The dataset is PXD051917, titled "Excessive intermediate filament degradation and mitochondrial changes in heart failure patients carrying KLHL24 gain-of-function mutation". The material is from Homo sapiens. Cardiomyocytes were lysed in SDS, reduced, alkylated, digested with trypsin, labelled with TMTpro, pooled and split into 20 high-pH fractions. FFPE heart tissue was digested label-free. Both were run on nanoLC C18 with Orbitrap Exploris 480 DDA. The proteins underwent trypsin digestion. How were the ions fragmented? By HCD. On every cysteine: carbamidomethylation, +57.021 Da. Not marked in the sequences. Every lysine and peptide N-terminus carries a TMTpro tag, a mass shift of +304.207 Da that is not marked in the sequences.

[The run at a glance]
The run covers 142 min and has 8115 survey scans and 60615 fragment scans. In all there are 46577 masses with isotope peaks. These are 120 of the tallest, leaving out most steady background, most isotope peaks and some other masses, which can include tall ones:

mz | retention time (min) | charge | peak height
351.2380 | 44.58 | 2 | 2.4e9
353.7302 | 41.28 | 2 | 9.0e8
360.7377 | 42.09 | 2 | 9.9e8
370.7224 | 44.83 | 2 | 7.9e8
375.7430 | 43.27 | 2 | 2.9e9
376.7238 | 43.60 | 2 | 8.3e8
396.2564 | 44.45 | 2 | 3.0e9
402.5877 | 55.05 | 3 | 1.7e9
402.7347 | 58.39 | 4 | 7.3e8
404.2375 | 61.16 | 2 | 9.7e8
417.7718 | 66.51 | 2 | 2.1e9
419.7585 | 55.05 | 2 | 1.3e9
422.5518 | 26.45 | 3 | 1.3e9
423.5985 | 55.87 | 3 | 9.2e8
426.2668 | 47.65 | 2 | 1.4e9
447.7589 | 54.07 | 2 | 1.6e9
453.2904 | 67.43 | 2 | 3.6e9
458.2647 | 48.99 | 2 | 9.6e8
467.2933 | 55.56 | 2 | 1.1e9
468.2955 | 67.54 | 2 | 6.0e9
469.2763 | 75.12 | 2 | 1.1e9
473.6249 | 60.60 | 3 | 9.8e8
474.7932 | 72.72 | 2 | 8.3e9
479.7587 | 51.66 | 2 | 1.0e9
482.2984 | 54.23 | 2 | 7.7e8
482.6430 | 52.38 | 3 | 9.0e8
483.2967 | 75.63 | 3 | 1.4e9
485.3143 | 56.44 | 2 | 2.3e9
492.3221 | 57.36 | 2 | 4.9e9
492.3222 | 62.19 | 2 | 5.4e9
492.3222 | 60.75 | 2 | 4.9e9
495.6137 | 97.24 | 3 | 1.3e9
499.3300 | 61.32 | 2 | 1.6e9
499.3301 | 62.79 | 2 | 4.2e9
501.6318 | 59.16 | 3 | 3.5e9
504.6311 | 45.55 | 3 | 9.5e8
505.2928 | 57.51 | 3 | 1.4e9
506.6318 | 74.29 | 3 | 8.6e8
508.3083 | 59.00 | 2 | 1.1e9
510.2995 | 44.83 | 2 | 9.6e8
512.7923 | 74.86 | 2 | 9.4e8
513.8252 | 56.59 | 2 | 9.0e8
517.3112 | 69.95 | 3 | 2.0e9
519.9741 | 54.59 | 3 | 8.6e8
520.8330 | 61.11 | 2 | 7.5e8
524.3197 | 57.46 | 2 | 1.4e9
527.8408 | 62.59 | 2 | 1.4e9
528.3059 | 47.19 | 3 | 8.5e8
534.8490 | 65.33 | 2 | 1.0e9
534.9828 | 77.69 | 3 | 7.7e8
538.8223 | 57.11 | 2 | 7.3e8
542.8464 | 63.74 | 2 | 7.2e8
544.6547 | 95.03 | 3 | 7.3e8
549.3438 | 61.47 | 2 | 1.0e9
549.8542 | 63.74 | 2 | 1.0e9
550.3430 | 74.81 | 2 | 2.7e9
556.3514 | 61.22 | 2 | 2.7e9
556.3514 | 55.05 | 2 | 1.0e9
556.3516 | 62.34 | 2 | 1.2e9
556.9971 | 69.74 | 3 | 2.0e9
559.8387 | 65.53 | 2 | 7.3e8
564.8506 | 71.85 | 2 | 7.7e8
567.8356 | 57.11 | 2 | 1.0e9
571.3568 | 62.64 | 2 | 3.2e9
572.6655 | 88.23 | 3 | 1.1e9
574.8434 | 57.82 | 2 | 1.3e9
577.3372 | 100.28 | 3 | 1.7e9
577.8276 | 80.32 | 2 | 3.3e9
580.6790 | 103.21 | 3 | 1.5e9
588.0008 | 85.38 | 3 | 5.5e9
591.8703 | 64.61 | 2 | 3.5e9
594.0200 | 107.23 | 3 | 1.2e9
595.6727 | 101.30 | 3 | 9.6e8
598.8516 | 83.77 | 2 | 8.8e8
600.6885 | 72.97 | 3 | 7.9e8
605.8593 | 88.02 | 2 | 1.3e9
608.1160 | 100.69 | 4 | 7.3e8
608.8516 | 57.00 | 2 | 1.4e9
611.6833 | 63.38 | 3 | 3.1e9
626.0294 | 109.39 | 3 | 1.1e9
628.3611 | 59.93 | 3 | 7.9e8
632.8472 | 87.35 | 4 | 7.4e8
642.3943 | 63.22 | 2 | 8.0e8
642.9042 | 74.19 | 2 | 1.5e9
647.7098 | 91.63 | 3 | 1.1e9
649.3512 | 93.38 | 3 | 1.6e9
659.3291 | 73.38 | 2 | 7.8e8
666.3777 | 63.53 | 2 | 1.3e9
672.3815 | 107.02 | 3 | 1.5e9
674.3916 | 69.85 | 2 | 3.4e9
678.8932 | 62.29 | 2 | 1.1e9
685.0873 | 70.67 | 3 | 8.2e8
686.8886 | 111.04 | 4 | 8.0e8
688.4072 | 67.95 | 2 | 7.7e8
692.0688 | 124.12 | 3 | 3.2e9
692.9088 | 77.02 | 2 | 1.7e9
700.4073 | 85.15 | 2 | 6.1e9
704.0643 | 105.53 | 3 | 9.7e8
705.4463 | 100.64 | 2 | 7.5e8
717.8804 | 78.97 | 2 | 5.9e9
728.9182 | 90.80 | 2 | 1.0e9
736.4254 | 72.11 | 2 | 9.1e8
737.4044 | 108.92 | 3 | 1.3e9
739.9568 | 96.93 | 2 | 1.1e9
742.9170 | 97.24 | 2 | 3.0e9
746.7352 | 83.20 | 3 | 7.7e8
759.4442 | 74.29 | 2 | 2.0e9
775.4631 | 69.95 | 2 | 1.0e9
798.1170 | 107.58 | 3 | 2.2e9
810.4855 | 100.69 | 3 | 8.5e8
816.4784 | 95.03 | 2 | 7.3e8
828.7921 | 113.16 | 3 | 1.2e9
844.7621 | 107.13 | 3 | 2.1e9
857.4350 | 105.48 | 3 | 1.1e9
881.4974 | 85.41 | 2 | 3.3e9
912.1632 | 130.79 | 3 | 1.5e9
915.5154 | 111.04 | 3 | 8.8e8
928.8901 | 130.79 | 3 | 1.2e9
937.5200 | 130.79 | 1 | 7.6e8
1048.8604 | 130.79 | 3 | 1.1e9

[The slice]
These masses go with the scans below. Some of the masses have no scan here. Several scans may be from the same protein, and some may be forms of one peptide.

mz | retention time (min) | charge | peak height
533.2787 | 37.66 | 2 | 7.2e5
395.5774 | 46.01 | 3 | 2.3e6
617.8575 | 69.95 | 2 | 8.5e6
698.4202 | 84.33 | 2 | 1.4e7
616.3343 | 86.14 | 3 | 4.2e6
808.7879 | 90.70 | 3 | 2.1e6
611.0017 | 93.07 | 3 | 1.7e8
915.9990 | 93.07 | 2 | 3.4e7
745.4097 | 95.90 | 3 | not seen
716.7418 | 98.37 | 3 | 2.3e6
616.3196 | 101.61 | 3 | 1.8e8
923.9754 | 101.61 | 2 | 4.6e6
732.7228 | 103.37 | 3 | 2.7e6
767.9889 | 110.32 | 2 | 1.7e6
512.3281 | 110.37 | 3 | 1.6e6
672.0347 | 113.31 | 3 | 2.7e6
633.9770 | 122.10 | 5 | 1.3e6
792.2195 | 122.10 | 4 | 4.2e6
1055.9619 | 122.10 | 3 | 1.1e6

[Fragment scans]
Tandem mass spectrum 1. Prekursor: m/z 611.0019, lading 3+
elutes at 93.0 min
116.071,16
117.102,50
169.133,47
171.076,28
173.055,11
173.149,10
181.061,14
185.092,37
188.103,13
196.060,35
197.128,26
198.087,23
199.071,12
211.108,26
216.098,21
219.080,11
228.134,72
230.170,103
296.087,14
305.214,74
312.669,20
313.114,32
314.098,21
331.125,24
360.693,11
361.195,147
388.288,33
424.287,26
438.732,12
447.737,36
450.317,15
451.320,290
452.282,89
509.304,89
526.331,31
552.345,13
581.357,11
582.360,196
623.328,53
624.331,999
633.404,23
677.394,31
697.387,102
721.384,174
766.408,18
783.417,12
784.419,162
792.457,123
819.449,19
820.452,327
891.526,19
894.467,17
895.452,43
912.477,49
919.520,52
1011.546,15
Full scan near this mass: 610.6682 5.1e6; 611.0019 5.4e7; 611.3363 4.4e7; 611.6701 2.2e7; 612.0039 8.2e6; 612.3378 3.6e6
Ions assigned:
451.320	y1 +K
582.360	y2 +M
697.387	y3 +D
784.419	y4 +S
912.477	y5 +Q
1011.546	y6 +V
452.282	b1 +F
509.304	b2 +G
624.331	b3 +D
721.384	b4 +P
820.452	b5 +V
919.520	b6 +V
766.408	y4-H2O
894.467	y5-H2O
895.452	y5-NH3
447.737	y5-H2O^2
424.287	a1
792.457	a5
891.526	a6
169.133	int. PV-CO
173.055	int. GD
188.103	int. QS-CO
197.128	int. PV
198.087	int. QS-H2O
216.098	int. QS
228.134	int. VQ
313.114	int. QSD-H2O
331.125	int. QSD
305.214	tag ion
Assignment: FGDPVVQSDMK (prob. 0.99)
Protein: Heat shock 70 kDa protein 1A (HSPA1A, P0DMV8)

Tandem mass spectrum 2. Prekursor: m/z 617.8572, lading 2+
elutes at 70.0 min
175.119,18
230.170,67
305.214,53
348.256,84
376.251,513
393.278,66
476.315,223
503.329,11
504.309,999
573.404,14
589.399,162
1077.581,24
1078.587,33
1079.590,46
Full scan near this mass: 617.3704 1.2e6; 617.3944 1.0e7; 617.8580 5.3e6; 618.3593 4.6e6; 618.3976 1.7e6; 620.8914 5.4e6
Ions assigned:
175.119	y1 +R
305.214	tag ion
Assignment: LNLQTGER (prob. 0.60)
Protein: Nucleotide exchange factor SIL1 (SIL1, Q9H173), if the peptide is right

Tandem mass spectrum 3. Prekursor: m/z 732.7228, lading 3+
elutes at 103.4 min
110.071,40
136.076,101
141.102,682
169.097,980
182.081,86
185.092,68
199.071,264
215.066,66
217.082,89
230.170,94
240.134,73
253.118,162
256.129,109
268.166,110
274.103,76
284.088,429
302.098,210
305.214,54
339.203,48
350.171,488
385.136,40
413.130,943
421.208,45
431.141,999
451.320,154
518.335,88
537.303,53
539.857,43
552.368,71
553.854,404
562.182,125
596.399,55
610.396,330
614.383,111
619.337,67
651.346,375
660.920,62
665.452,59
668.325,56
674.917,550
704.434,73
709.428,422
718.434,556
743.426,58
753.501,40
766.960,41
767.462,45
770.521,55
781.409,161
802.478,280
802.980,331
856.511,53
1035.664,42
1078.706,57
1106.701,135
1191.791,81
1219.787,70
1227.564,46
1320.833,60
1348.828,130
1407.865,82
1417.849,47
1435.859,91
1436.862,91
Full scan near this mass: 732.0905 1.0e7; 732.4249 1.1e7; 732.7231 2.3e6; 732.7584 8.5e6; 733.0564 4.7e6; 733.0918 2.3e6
Ions assigned:
451.320	y1 +K
614.383	y2 +Y
743.426	y3 +E
856.511	y4 +L
537.303	b2 +TM
651.346	b3 +N
1227.564	b8
136.076	imm Y
305.214	tag ion
Assignment: TMNPYSNDILEYK (prob. 0.90)
Protein: Centrosomal protein of 41 kDa (CEP41, Q9BYV8)

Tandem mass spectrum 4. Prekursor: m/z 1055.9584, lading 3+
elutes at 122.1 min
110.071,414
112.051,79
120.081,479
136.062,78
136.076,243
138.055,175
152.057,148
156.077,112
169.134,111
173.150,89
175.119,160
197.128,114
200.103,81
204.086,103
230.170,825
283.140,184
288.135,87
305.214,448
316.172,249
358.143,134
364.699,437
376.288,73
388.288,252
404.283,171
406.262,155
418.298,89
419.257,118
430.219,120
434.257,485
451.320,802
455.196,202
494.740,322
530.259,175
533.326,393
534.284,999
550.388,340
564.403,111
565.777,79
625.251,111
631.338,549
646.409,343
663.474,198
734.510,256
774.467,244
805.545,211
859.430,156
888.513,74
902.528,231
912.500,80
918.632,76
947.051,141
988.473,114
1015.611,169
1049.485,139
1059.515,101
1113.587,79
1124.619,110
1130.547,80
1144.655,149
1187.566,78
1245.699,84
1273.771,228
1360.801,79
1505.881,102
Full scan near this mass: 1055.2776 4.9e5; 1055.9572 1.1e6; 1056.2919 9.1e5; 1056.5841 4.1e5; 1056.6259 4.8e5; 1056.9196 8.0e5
Ions assigned:
451.320	y1 +K
550.388	y2 +V
663.474	y3 +L
734.510	y4 +A
805.545	y5 +A
918.632	y6 +L
1273.771	y9 +PEE
1360.801	y10 +S
434.257	b1 +E
533.326	b2 +V
646.409	b3 +L
774.467	b4 +Q
902.528	b5 +Q
1015.611	b6 +L
1144.655	b7 +E
1245.699	b8 +T
947.051	b11^2 +QKS
1124.619	b14^2 +PEE
406.262	a1
305.214	tag ion
Assignment: EVLQQLETQKSPEELAALVK (prob. 0.99)
Protein: Geranylgeranyl transferase type-2 subunit alpha (RABGGTA, Q92696)

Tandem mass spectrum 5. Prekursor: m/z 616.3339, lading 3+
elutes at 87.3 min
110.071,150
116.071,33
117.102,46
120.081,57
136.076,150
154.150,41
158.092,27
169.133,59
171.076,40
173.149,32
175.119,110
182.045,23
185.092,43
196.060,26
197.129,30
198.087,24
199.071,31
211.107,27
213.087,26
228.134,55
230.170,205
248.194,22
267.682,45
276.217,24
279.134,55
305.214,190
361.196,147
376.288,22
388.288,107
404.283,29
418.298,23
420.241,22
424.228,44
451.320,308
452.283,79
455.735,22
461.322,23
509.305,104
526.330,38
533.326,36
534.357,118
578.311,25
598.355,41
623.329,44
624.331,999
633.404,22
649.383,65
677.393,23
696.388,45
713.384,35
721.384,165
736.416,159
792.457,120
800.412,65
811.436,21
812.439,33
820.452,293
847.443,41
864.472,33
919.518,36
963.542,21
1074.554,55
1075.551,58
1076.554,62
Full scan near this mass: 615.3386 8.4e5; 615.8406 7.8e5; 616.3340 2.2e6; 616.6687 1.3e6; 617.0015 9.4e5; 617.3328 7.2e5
Against scan 1, the neutral mass is about 16.00 Da heavier. The peaks in common include that scan's b1, b2, b3, b4, b5, b6 and y1. Moved by the same mass: that scan's y2 to 598.355, y3 to 713.384, y4 to 800.412.
Ions assigned:
451.320	y1 +K
598.355	y2 +M[Oxidation]
713.384	y3 +D
800.412	y4 +S
452.283	b1 +F
509.305	b2 +G
624.331	b3 +D
721.384	b4 +P
820.452	b5 +V
919.518	b6 +V
534.357	y2-CH4SO
649.383	y3-CH4SO
736.416	y4-CH4SO
864.472	y5-CH4SO
455.735	y5-H2O^2
963.542	y6-CH4SO
792.457	a5
169.133	int. PV-CO
185.092	int. DP-CO
197.129	int. PV
213.087	int. DP
228.134	int. VQ
120.081	imm F
305.214	tag ion
Assignment: FGDPVVQSDM[Oxidation]K (prob. 0.99)
Protein: Heat shock 70 kDa protein 1A (HSPA1A, P0DMV8)

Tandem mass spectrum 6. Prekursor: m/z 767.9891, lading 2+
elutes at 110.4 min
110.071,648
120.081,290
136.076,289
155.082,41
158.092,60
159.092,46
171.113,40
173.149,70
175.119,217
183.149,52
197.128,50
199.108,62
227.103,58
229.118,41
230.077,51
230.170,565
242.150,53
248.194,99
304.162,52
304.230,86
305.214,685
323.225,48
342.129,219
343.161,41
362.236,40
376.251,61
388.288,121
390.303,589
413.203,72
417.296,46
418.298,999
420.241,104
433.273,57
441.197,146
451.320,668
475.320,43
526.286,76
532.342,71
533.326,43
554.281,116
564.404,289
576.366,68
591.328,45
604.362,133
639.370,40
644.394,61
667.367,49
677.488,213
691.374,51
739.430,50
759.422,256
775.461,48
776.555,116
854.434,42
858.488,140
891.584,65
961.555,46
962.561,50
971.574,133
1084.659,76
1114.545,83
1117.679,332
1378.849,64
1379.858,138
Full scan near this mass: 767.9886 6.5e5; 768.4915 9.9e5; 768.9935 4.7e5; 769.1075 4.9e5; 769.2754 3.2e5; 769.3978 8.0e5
Ions assigned:
451.320	y1 +K
564.404	y2 +L
677.488	y3 +L
776.555	y4 +V
891.584	y5 +D
1117.679	y7 +PE
418.298	b1 +L
644.394	b3 +PE
759.422	b4 +D
858.488	b5 +V
971.574	b6 +L
1084.659	b7 +L
390.303	a1
199.108	int. PE-CO
227.103	int. PE
342.129	int. PED
441.197	int. PEDV
554.281	int. PEDVL
667.367	int. PEDVLL
305.214	tag ion
Assignment: LPEDVLLK (prob. 0.99)
Protein: Geranylgeranyl transferase type-2 subunit alpha (RABGGTA, Q92696)

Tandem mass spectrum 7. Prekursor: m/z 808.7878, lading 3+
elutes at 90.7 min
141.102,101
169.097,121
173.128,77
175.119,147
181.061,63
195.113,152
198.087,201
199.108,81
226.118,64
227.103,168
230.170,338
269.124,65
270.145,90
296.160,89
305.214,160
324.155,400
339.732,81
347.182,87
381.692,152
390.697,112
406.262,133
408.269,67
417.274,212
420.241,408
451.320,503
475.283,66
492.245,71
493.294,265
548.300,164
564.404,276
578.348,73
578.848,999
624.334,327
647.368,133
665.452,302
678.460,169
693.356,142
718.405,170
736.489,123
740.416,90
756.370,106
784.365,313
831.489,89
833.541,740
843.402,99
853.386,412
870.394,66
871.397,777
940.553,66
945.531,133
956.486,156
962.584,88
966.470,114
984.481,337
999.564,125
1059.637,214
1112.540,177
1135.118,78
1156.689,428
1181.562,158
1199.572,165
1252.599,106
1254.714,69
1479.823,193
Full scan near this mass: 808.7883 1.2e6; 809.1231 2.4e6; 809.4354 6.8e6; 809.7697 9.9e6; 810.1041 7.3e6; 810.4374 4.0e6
Ions assigned:
175.119	y1 +R
678.460	y3 +AK
339.732	y3^2
940.553	y5 +FD
1254.714	y8 +NTV
1479.823	y10 +PQ
740.416	y10^2
420.241	b1 +N[Deamidated]
548.300	b2 +Q
647.368	b3 +V
718.405	b4 +A
831.489	b5 +L
945.531	b6 +N
305.214	tag ion
Assignment: N[Deamidated]QVALNPQNTVFDAKR (prob. 0.99)
Protein: Heat shock 70 kDa protein 1A (HSPA1A, P0DMV8)

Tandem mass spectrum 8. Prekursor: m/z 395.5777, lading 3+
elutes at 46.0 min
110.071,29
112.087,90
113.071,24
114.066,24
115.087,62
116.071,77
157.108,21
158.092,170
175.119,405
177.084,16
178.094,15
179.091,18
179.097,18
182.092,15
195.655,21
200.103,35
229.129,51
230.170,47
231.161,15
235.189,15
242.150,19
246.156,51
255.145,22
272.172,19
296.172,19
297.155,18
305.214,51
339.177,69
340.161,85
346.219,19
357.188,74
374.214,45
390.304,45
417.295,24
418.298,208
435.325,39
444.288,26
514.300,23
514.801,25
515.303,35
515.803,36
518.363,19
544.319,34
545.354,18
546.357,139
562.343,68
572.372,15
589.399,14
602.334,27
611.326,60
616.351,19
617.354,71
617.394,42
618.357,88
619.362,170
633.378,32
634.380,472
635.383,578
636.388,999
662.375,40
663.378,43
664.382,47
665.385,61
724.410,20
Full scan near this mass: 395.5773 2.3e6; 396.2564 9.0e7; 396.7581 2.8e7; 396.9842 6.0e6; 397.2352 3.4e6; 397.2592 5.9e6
Ions assigned:
175.119	y1 +R
272.172	y2 +P
611.326	y5 +PQN
724.410	y6 +I
231.161	b1^2 +R
157.108	y1-H2O
158.092	y1-NH3
255.145	y2-NH3
112.087	imm R-NH3
305.214	tag ion
Assignment: RIPQNPR (prob. 0.90)
Protein: Centrosomal protein of 41 kDa (CEP41, Q9BYV8)

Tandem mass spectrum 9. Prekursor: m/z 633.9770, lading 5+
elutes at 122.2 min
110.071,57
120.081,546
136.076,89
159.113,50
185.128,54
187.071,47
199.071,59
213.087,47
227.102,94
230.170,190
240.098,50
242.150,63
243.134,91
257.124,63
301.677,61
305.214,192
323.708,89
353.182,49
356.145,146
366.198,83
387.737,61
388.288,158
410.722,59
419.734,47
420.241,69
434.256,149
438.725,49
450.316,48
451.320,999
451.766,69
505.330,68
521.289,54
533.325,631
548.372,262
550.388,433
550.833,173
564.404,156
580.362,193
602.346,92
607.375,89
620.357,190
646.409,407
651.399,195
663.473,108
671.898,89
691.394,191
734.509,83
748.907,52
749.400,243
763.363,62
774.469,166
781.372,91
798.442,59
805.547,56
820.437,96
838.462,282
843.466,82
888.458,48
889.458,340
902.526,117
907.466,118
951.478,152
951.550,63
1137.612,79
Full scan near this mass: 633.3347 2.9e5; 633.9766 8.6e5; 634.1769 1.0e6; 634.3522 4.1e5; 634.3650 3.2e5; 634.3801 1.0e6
The same neutral mass as scan 4, at another charge and at about the same time. Shared peaks include that scan's b3, b4, b5, y1, y2, y3, y4 and y5.
Ions assigned:
451.320	y1 +K
550.388	y2 +V
663.473	y3 +L
734.509	y4 +A
805.547	y5 +A
434.256	b1 +E
533.325	b2 +V
646.409	b3 +L
774.469	b4 +Q
902.526	b5 +Q
671.898	y10-H2O^2
505.330	a2
356.145	int. PEE
305.214	tag ion
Assignment: EVLQQLETQKSPEELAALVK (prob. 0.99)
Protein: Geranylgeranyl transferase type-2 subunit alpha (RABGGTA, Q92696)
Probably mixed in: LSDAFLGELAEK (3+), giving y2 580.362, b3 620.357, y3 651.399, b4 691.394, b5 838.462, b6 951.550, b8 1137.612

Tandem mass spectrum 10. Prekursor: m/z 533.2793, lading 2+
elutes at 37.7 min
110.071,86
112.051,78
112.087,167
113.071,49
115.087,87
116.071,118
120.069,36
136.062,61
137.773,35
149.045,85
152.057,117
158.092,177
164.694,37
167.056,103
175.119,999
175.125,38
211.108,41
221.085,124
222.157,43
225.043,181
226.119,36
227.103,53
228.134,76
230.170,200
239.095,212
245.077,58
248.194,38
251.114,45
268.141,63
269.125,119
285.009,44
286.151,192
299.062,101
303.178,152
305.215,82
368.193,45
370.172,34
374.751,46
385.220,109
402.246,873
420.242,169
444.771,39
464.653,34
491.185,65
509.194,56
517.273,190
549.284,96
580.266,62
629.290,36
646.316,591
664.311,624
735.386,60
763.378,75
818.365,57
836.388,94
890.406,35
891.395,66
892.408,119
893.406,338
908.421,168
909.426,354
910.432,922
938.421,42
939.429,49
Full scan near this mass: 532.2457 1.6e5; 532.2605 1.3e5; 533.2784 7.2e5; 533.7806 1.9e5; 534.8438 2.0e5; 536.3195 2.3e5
Ions assigned: nothing assigned
Assignment: unknown

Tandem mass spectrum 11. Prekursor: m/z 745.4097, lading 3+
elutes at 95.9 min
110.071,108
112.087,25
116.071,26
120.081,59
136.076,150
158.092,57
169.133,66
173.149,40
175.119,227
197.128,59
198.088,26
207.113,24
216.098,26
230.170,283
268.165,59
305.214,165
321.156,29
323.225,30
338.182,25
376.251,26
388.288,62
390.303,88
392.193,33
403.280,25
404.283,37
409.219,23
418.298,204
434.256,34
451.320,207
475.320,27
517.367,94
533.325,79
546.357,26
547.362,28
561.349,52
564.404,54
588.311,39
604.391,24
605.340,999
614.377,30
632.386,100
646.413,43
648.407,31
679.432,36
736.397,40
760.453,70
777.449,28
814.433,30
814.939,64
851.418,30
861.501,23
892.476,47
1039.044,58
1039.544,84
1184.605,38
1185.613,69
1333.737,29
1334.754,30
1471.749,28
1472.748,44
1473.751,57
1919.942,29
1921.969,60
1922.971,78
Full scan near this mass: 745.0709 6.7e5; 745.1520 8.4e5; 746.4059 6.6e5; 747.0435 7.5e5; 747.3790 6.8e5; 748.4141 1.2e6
Ions assigned:
451.320	y1 +K
564.404	y2 +L
679.432	y3 +D
418.298	b1 +L
533.325	b2 +D
646.413	b3 +I
760.453	b4 +N
861.501	b5 +T
390.303	a1
136.076	imm Y
305.214	tag ion
Assignment: LDINTNTYTSQDLK (prob. 0.99)
Protein: Nucleotide exchange factor SIL1 (SIL1, Q9H173)
Probably mixed in: LVMEDGKMDPVAYR (3+), giving y1 175.119, y2 338.182, y3 409.219, b2 517.367, y5 605.340, b3 648.407, b4 777.449, b5 892.476

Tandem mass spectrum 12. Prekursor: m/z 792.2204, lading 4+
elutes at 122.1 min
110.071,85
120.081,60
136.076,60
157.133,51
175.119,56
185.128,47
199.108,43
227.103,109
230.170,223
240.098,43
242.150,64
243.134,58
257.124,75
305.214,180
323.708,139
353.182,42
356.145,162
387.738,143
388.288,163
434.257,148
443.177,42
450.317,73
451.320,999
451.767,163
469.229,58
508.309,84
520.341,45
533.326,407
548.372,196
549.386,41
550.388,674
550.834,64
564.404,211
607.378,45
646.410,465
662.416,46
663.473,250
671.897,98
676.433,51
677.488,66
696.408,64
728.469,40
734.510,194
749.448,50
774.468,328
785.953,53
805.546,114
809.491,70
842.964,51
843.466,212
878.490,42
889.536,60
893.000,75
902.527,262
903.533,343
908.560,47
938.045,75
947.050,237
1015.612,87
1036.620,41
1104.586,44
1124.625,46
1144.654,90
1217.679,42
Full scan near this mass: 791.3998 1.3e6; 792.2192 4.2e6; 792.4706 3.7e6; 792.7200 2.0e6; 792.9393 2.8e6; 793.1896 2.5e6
Same neutral mass as scan 4, in a different charge state and at about the same time. Recurring here: that scan's b7, b11^2, b14^2, y1, y2, y3, y4 and y5.
Ions assigned:
451.320	y1 +K
550.388	y2 +V
663.473	y3 +L
734.510	y4 +A
805.546	y5 +A
434.257	b1 +E
533.326	b2 +V
646.410	b3 +L
774.468	b4 +Q
902.527	b5 +Q
1015.612	b6 +L
1144.654	b7 +E
903.533	b10^2 +TQK
947.050	b11^2 +S
1124.625	b14^2 +PEE
671.897	y10-H2O^2
938.045	b11-H2O^2
157.133	int. LA-CO
185.128	int. LA
199.108	int. PE-CO
227.103	int. PE
242.150	int. LQ
243.134	int. LE
257.124	int. QQ
356.145	int. PEE
443.177	int. SPEE
469.229	int. PEEL
520.341	int. KS
662.416	int. TQK
749.448	int. TQKS
305.214	tag ion
Assignment: EVLQQLETQKSPEELAALVK (prob. 0.99)
Protein: Geranylgeranyl transferase type-2 subunit alpha (RABGGTA, Q92696)

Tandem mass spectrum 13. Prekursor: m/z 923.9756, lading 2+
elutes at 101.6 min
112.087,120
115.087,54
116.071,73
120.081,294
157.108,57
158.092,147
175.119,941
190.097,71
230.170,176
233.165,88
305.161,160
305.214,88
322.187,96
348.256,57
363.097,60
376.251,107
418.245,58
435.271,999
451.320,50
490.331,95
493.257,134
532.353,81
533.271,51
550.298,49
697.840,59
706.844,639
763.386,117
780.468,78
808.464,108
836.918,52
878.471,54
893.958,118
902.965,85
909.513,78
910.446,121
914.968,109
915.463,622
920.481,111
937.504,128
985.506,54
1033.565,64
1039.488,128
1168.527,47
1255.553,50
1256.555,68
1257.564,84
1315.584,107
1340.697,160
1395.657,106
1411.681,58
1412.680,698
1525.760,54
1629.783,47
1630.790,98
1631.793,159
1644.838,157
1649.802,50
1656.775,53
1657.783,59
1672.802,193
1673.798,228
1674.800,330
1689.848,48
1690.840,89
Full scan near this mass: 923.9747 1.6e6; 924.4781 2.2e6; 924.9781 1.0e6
Ions assigned:
175.119	y1 +R
322.187	y2 +F
435.271	y3 +L
550.298	y4 +D
910.446	y7 +LCS
1039.488	y8 +E
1168.527	y9 +E
376.251	b1 +A
532.353	b2 +R
808.464	b4 +FE
937.504	b5 +E
1412.680	b9
706.844	b9^2
1525.760	b10 +L
763.386	b10^2
836.918	b11^2 +F
157.108	y1-H2O
158.092	y1-NH3
305.161	y2-NH3
418.245	y3-NH3
533.271	y4-NH3
920.481	b5-NH3
1033.565	b6-NH3
1395.657	b9-NH3
697.840	b9-H2O^2
348.256	a1
780.468	a4
909.513	a5
914.968	precursor-H2O^2
915.463	precursor-NH3^2
363.097	int. CSD
112.087	imm R-NH3
120.081	imm F
305.214	tag ion
Assignment: ARFEELCSDLFR (prob. 0.99)
Protein: Heat shock 70 kDa protein 1A (HSPA1A, P0DMV8) (or a close relative)

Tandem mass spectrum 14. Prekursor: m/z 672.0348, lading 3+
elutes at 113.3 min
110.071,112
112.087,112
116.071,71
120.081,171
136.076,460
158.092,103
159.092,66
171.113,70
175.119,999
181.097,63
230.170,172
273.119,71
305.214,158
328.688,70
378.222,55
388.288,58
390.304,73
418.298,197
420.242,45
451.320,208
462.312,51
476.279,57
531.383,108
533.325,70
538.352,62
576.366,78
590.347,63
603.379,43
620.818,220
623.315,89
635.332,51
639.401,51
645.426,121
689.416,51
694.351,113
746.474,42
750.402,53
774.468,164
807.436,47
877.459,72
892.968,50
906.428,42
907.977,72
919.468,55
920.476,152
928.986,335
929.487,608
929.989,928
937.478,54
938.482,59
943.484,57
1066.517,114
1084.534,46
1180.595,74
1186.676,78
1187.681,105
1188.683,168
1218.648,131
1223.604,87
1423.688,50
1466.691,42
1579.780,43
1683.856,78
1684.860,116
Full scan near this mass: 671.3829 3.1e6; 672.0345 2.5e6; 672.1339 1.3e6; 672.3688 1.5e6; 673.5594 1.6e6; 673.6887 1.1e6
Ions assigned:
175.119	y1 +R
623.315	y5
694.351	y6 +A
807.436	y7 +I
1218.648	y12
418.298	b1 +I
531.383	b2 +I
645.426	b3 +N
158.092	y1-NH3
273.119	y2-NH3
1466.691	y14-NH3
1579.780	y15-NH3
390.304	a1
112.087	imm R-NH3
136.076	imm Y
305.214	tag ion
Assignment: IINEPTAAAIAYGLDR with a sodium ion in place of a proton (+21.982 Da) (unlocalised) (prob. 0.90)
Protein: Heat shock 70 kDa protein 1A (HSPA1A, P0DMV8) (or a close relative)

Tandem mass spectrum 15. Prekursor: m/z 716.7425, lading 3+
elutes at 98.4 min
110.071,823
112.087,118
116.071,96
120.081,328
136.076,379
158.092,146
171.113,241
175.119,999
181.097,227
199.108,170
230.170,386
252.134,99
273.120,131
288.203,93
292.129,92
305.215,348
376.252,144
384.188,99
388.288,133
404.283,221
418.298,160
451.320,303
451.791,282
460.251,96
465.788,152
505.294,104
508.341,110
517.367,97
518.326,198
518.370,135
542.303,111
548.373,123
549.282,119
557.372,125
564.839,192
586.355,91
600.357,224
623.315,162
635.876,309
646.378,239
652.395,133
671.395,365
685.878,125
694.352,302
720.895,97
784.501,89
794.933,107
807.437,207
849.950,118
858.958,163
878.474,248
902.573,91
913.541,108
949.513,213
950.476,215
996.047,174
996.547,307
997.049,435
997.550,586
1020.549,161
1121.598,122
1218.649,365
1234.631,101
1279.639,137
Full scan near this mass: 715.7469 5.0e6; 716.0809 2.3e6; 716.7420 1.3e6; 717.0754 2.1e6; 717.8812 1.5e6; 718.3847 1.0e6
Against scan 14, the neutral mass is about 134.12 Da heavier. The peaks in common include that scan's y1, y5, y6, y7 and y12.
Ions assigned:
175.119	y1 +R
460.251	y4 +GLD
623.315	y5 +Y
694.352	y6 +A
807.437	y7 +I
878.474	y8 +A
949.513	y9 +A
1020.549	y10 +A
1121.598	y11 +T
1218.649	y12 +P
465.788	b5^2
564.839	b7^2 +PT
600.357	b8^2 +A
635.876	b9^2 +A
671.395	b10^2 +A
158.092	y1-NH3
273.120	y2-NH3
557.372	b2-NH3
784.501	b4-NH3
913.541	b5-NH3
292.129	int. AYG
112.087	imm R-NH3
136.076	imm Y
305.215	tag ion
Assignment: RIINEPTAAAIAYGLDR (prob. 0.98)
Protein: Heat shock 70 kDa protein 1A (HSPA1A, P0DMV8) (or a close relative)

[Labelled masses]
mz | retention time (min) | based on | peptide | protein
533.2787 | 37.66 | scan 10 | unlabelled | -
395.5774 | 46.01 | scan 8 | RIPQNPR | CEP41
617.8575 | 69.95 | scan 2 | LNLQTGER (uncertain) | SIL1, if the peptide is right
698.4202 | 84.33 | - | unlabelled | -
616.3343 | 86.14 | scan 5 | FGDPVVQSDM[Oxidation]K | HSPA1A
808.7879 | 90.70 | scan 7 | N[Deamidated]QVALNPQNTVFDAKR | HSPA1A
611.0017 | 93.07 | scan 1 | FGDPVVQSDMK | HSPA1A
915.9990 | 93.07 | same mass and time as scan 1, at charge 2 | FGDPVVQSDMK | HSPA1A
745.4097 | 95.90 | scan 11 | LDINTNTYTSQDLK | SIL1
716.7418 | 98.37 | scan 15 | RIINEPTAAAIAYGLDR | HSPA1A (or a close relative)
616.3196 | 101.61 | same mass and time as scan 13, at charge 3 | ARFEELCSDLFR | HSPA1A (or a close relative)
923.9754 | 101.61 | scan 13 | ARFEELCSDLFR | HSPA1A (or a close relative)
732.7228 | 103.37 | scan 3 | TMNPYSNDILEYK | CEP41
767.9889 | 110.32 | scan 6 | LPEDVLLK | RABGGTA
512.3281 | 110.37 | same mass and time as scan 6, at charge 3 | LPEDVLLK | RABGGTA
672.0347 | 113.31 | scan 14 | IINEPTAAAIAYGLDR with a sodium ion in place of a proton (+21.982 Da); the site is not settled | HSPA1A (or a close relative)
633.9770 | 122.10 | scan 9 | EVLQQLETQKSPEELAALVK | RABGGTA
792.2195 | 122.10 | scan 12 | EVLQQLETQKSPEELAALVK | RABGGTA
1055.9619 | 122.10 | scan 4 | EVLQQLETQKSPEELAALVK | RABGGTA

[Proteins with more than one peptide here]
- Scans 1, 5, 7, 13, 14 and 15: 5 peptides of Heat shock 70 kDa protein 1A (HSPA1A, P0DMV8). These scans cover residues 57-72, 78-88, 171-187 and 300-311 of its 641 residues. 3 of the peptides could also come from a close relative.
- Scans 3 and 8: 2 peptides of Centrosomal protein of 41 kDa (CEP41, Q9BYV8). These scans cover residues 16-22 and 203-215 of its 373 residues.
- Scans 4, 6, 9 and 12: 2 peptides of Geranylgeranyl transferase type-2 subunit alpha (RABGGTA, Q92696). These scans cover residues 71-90 and 203-210 of its 567 residues.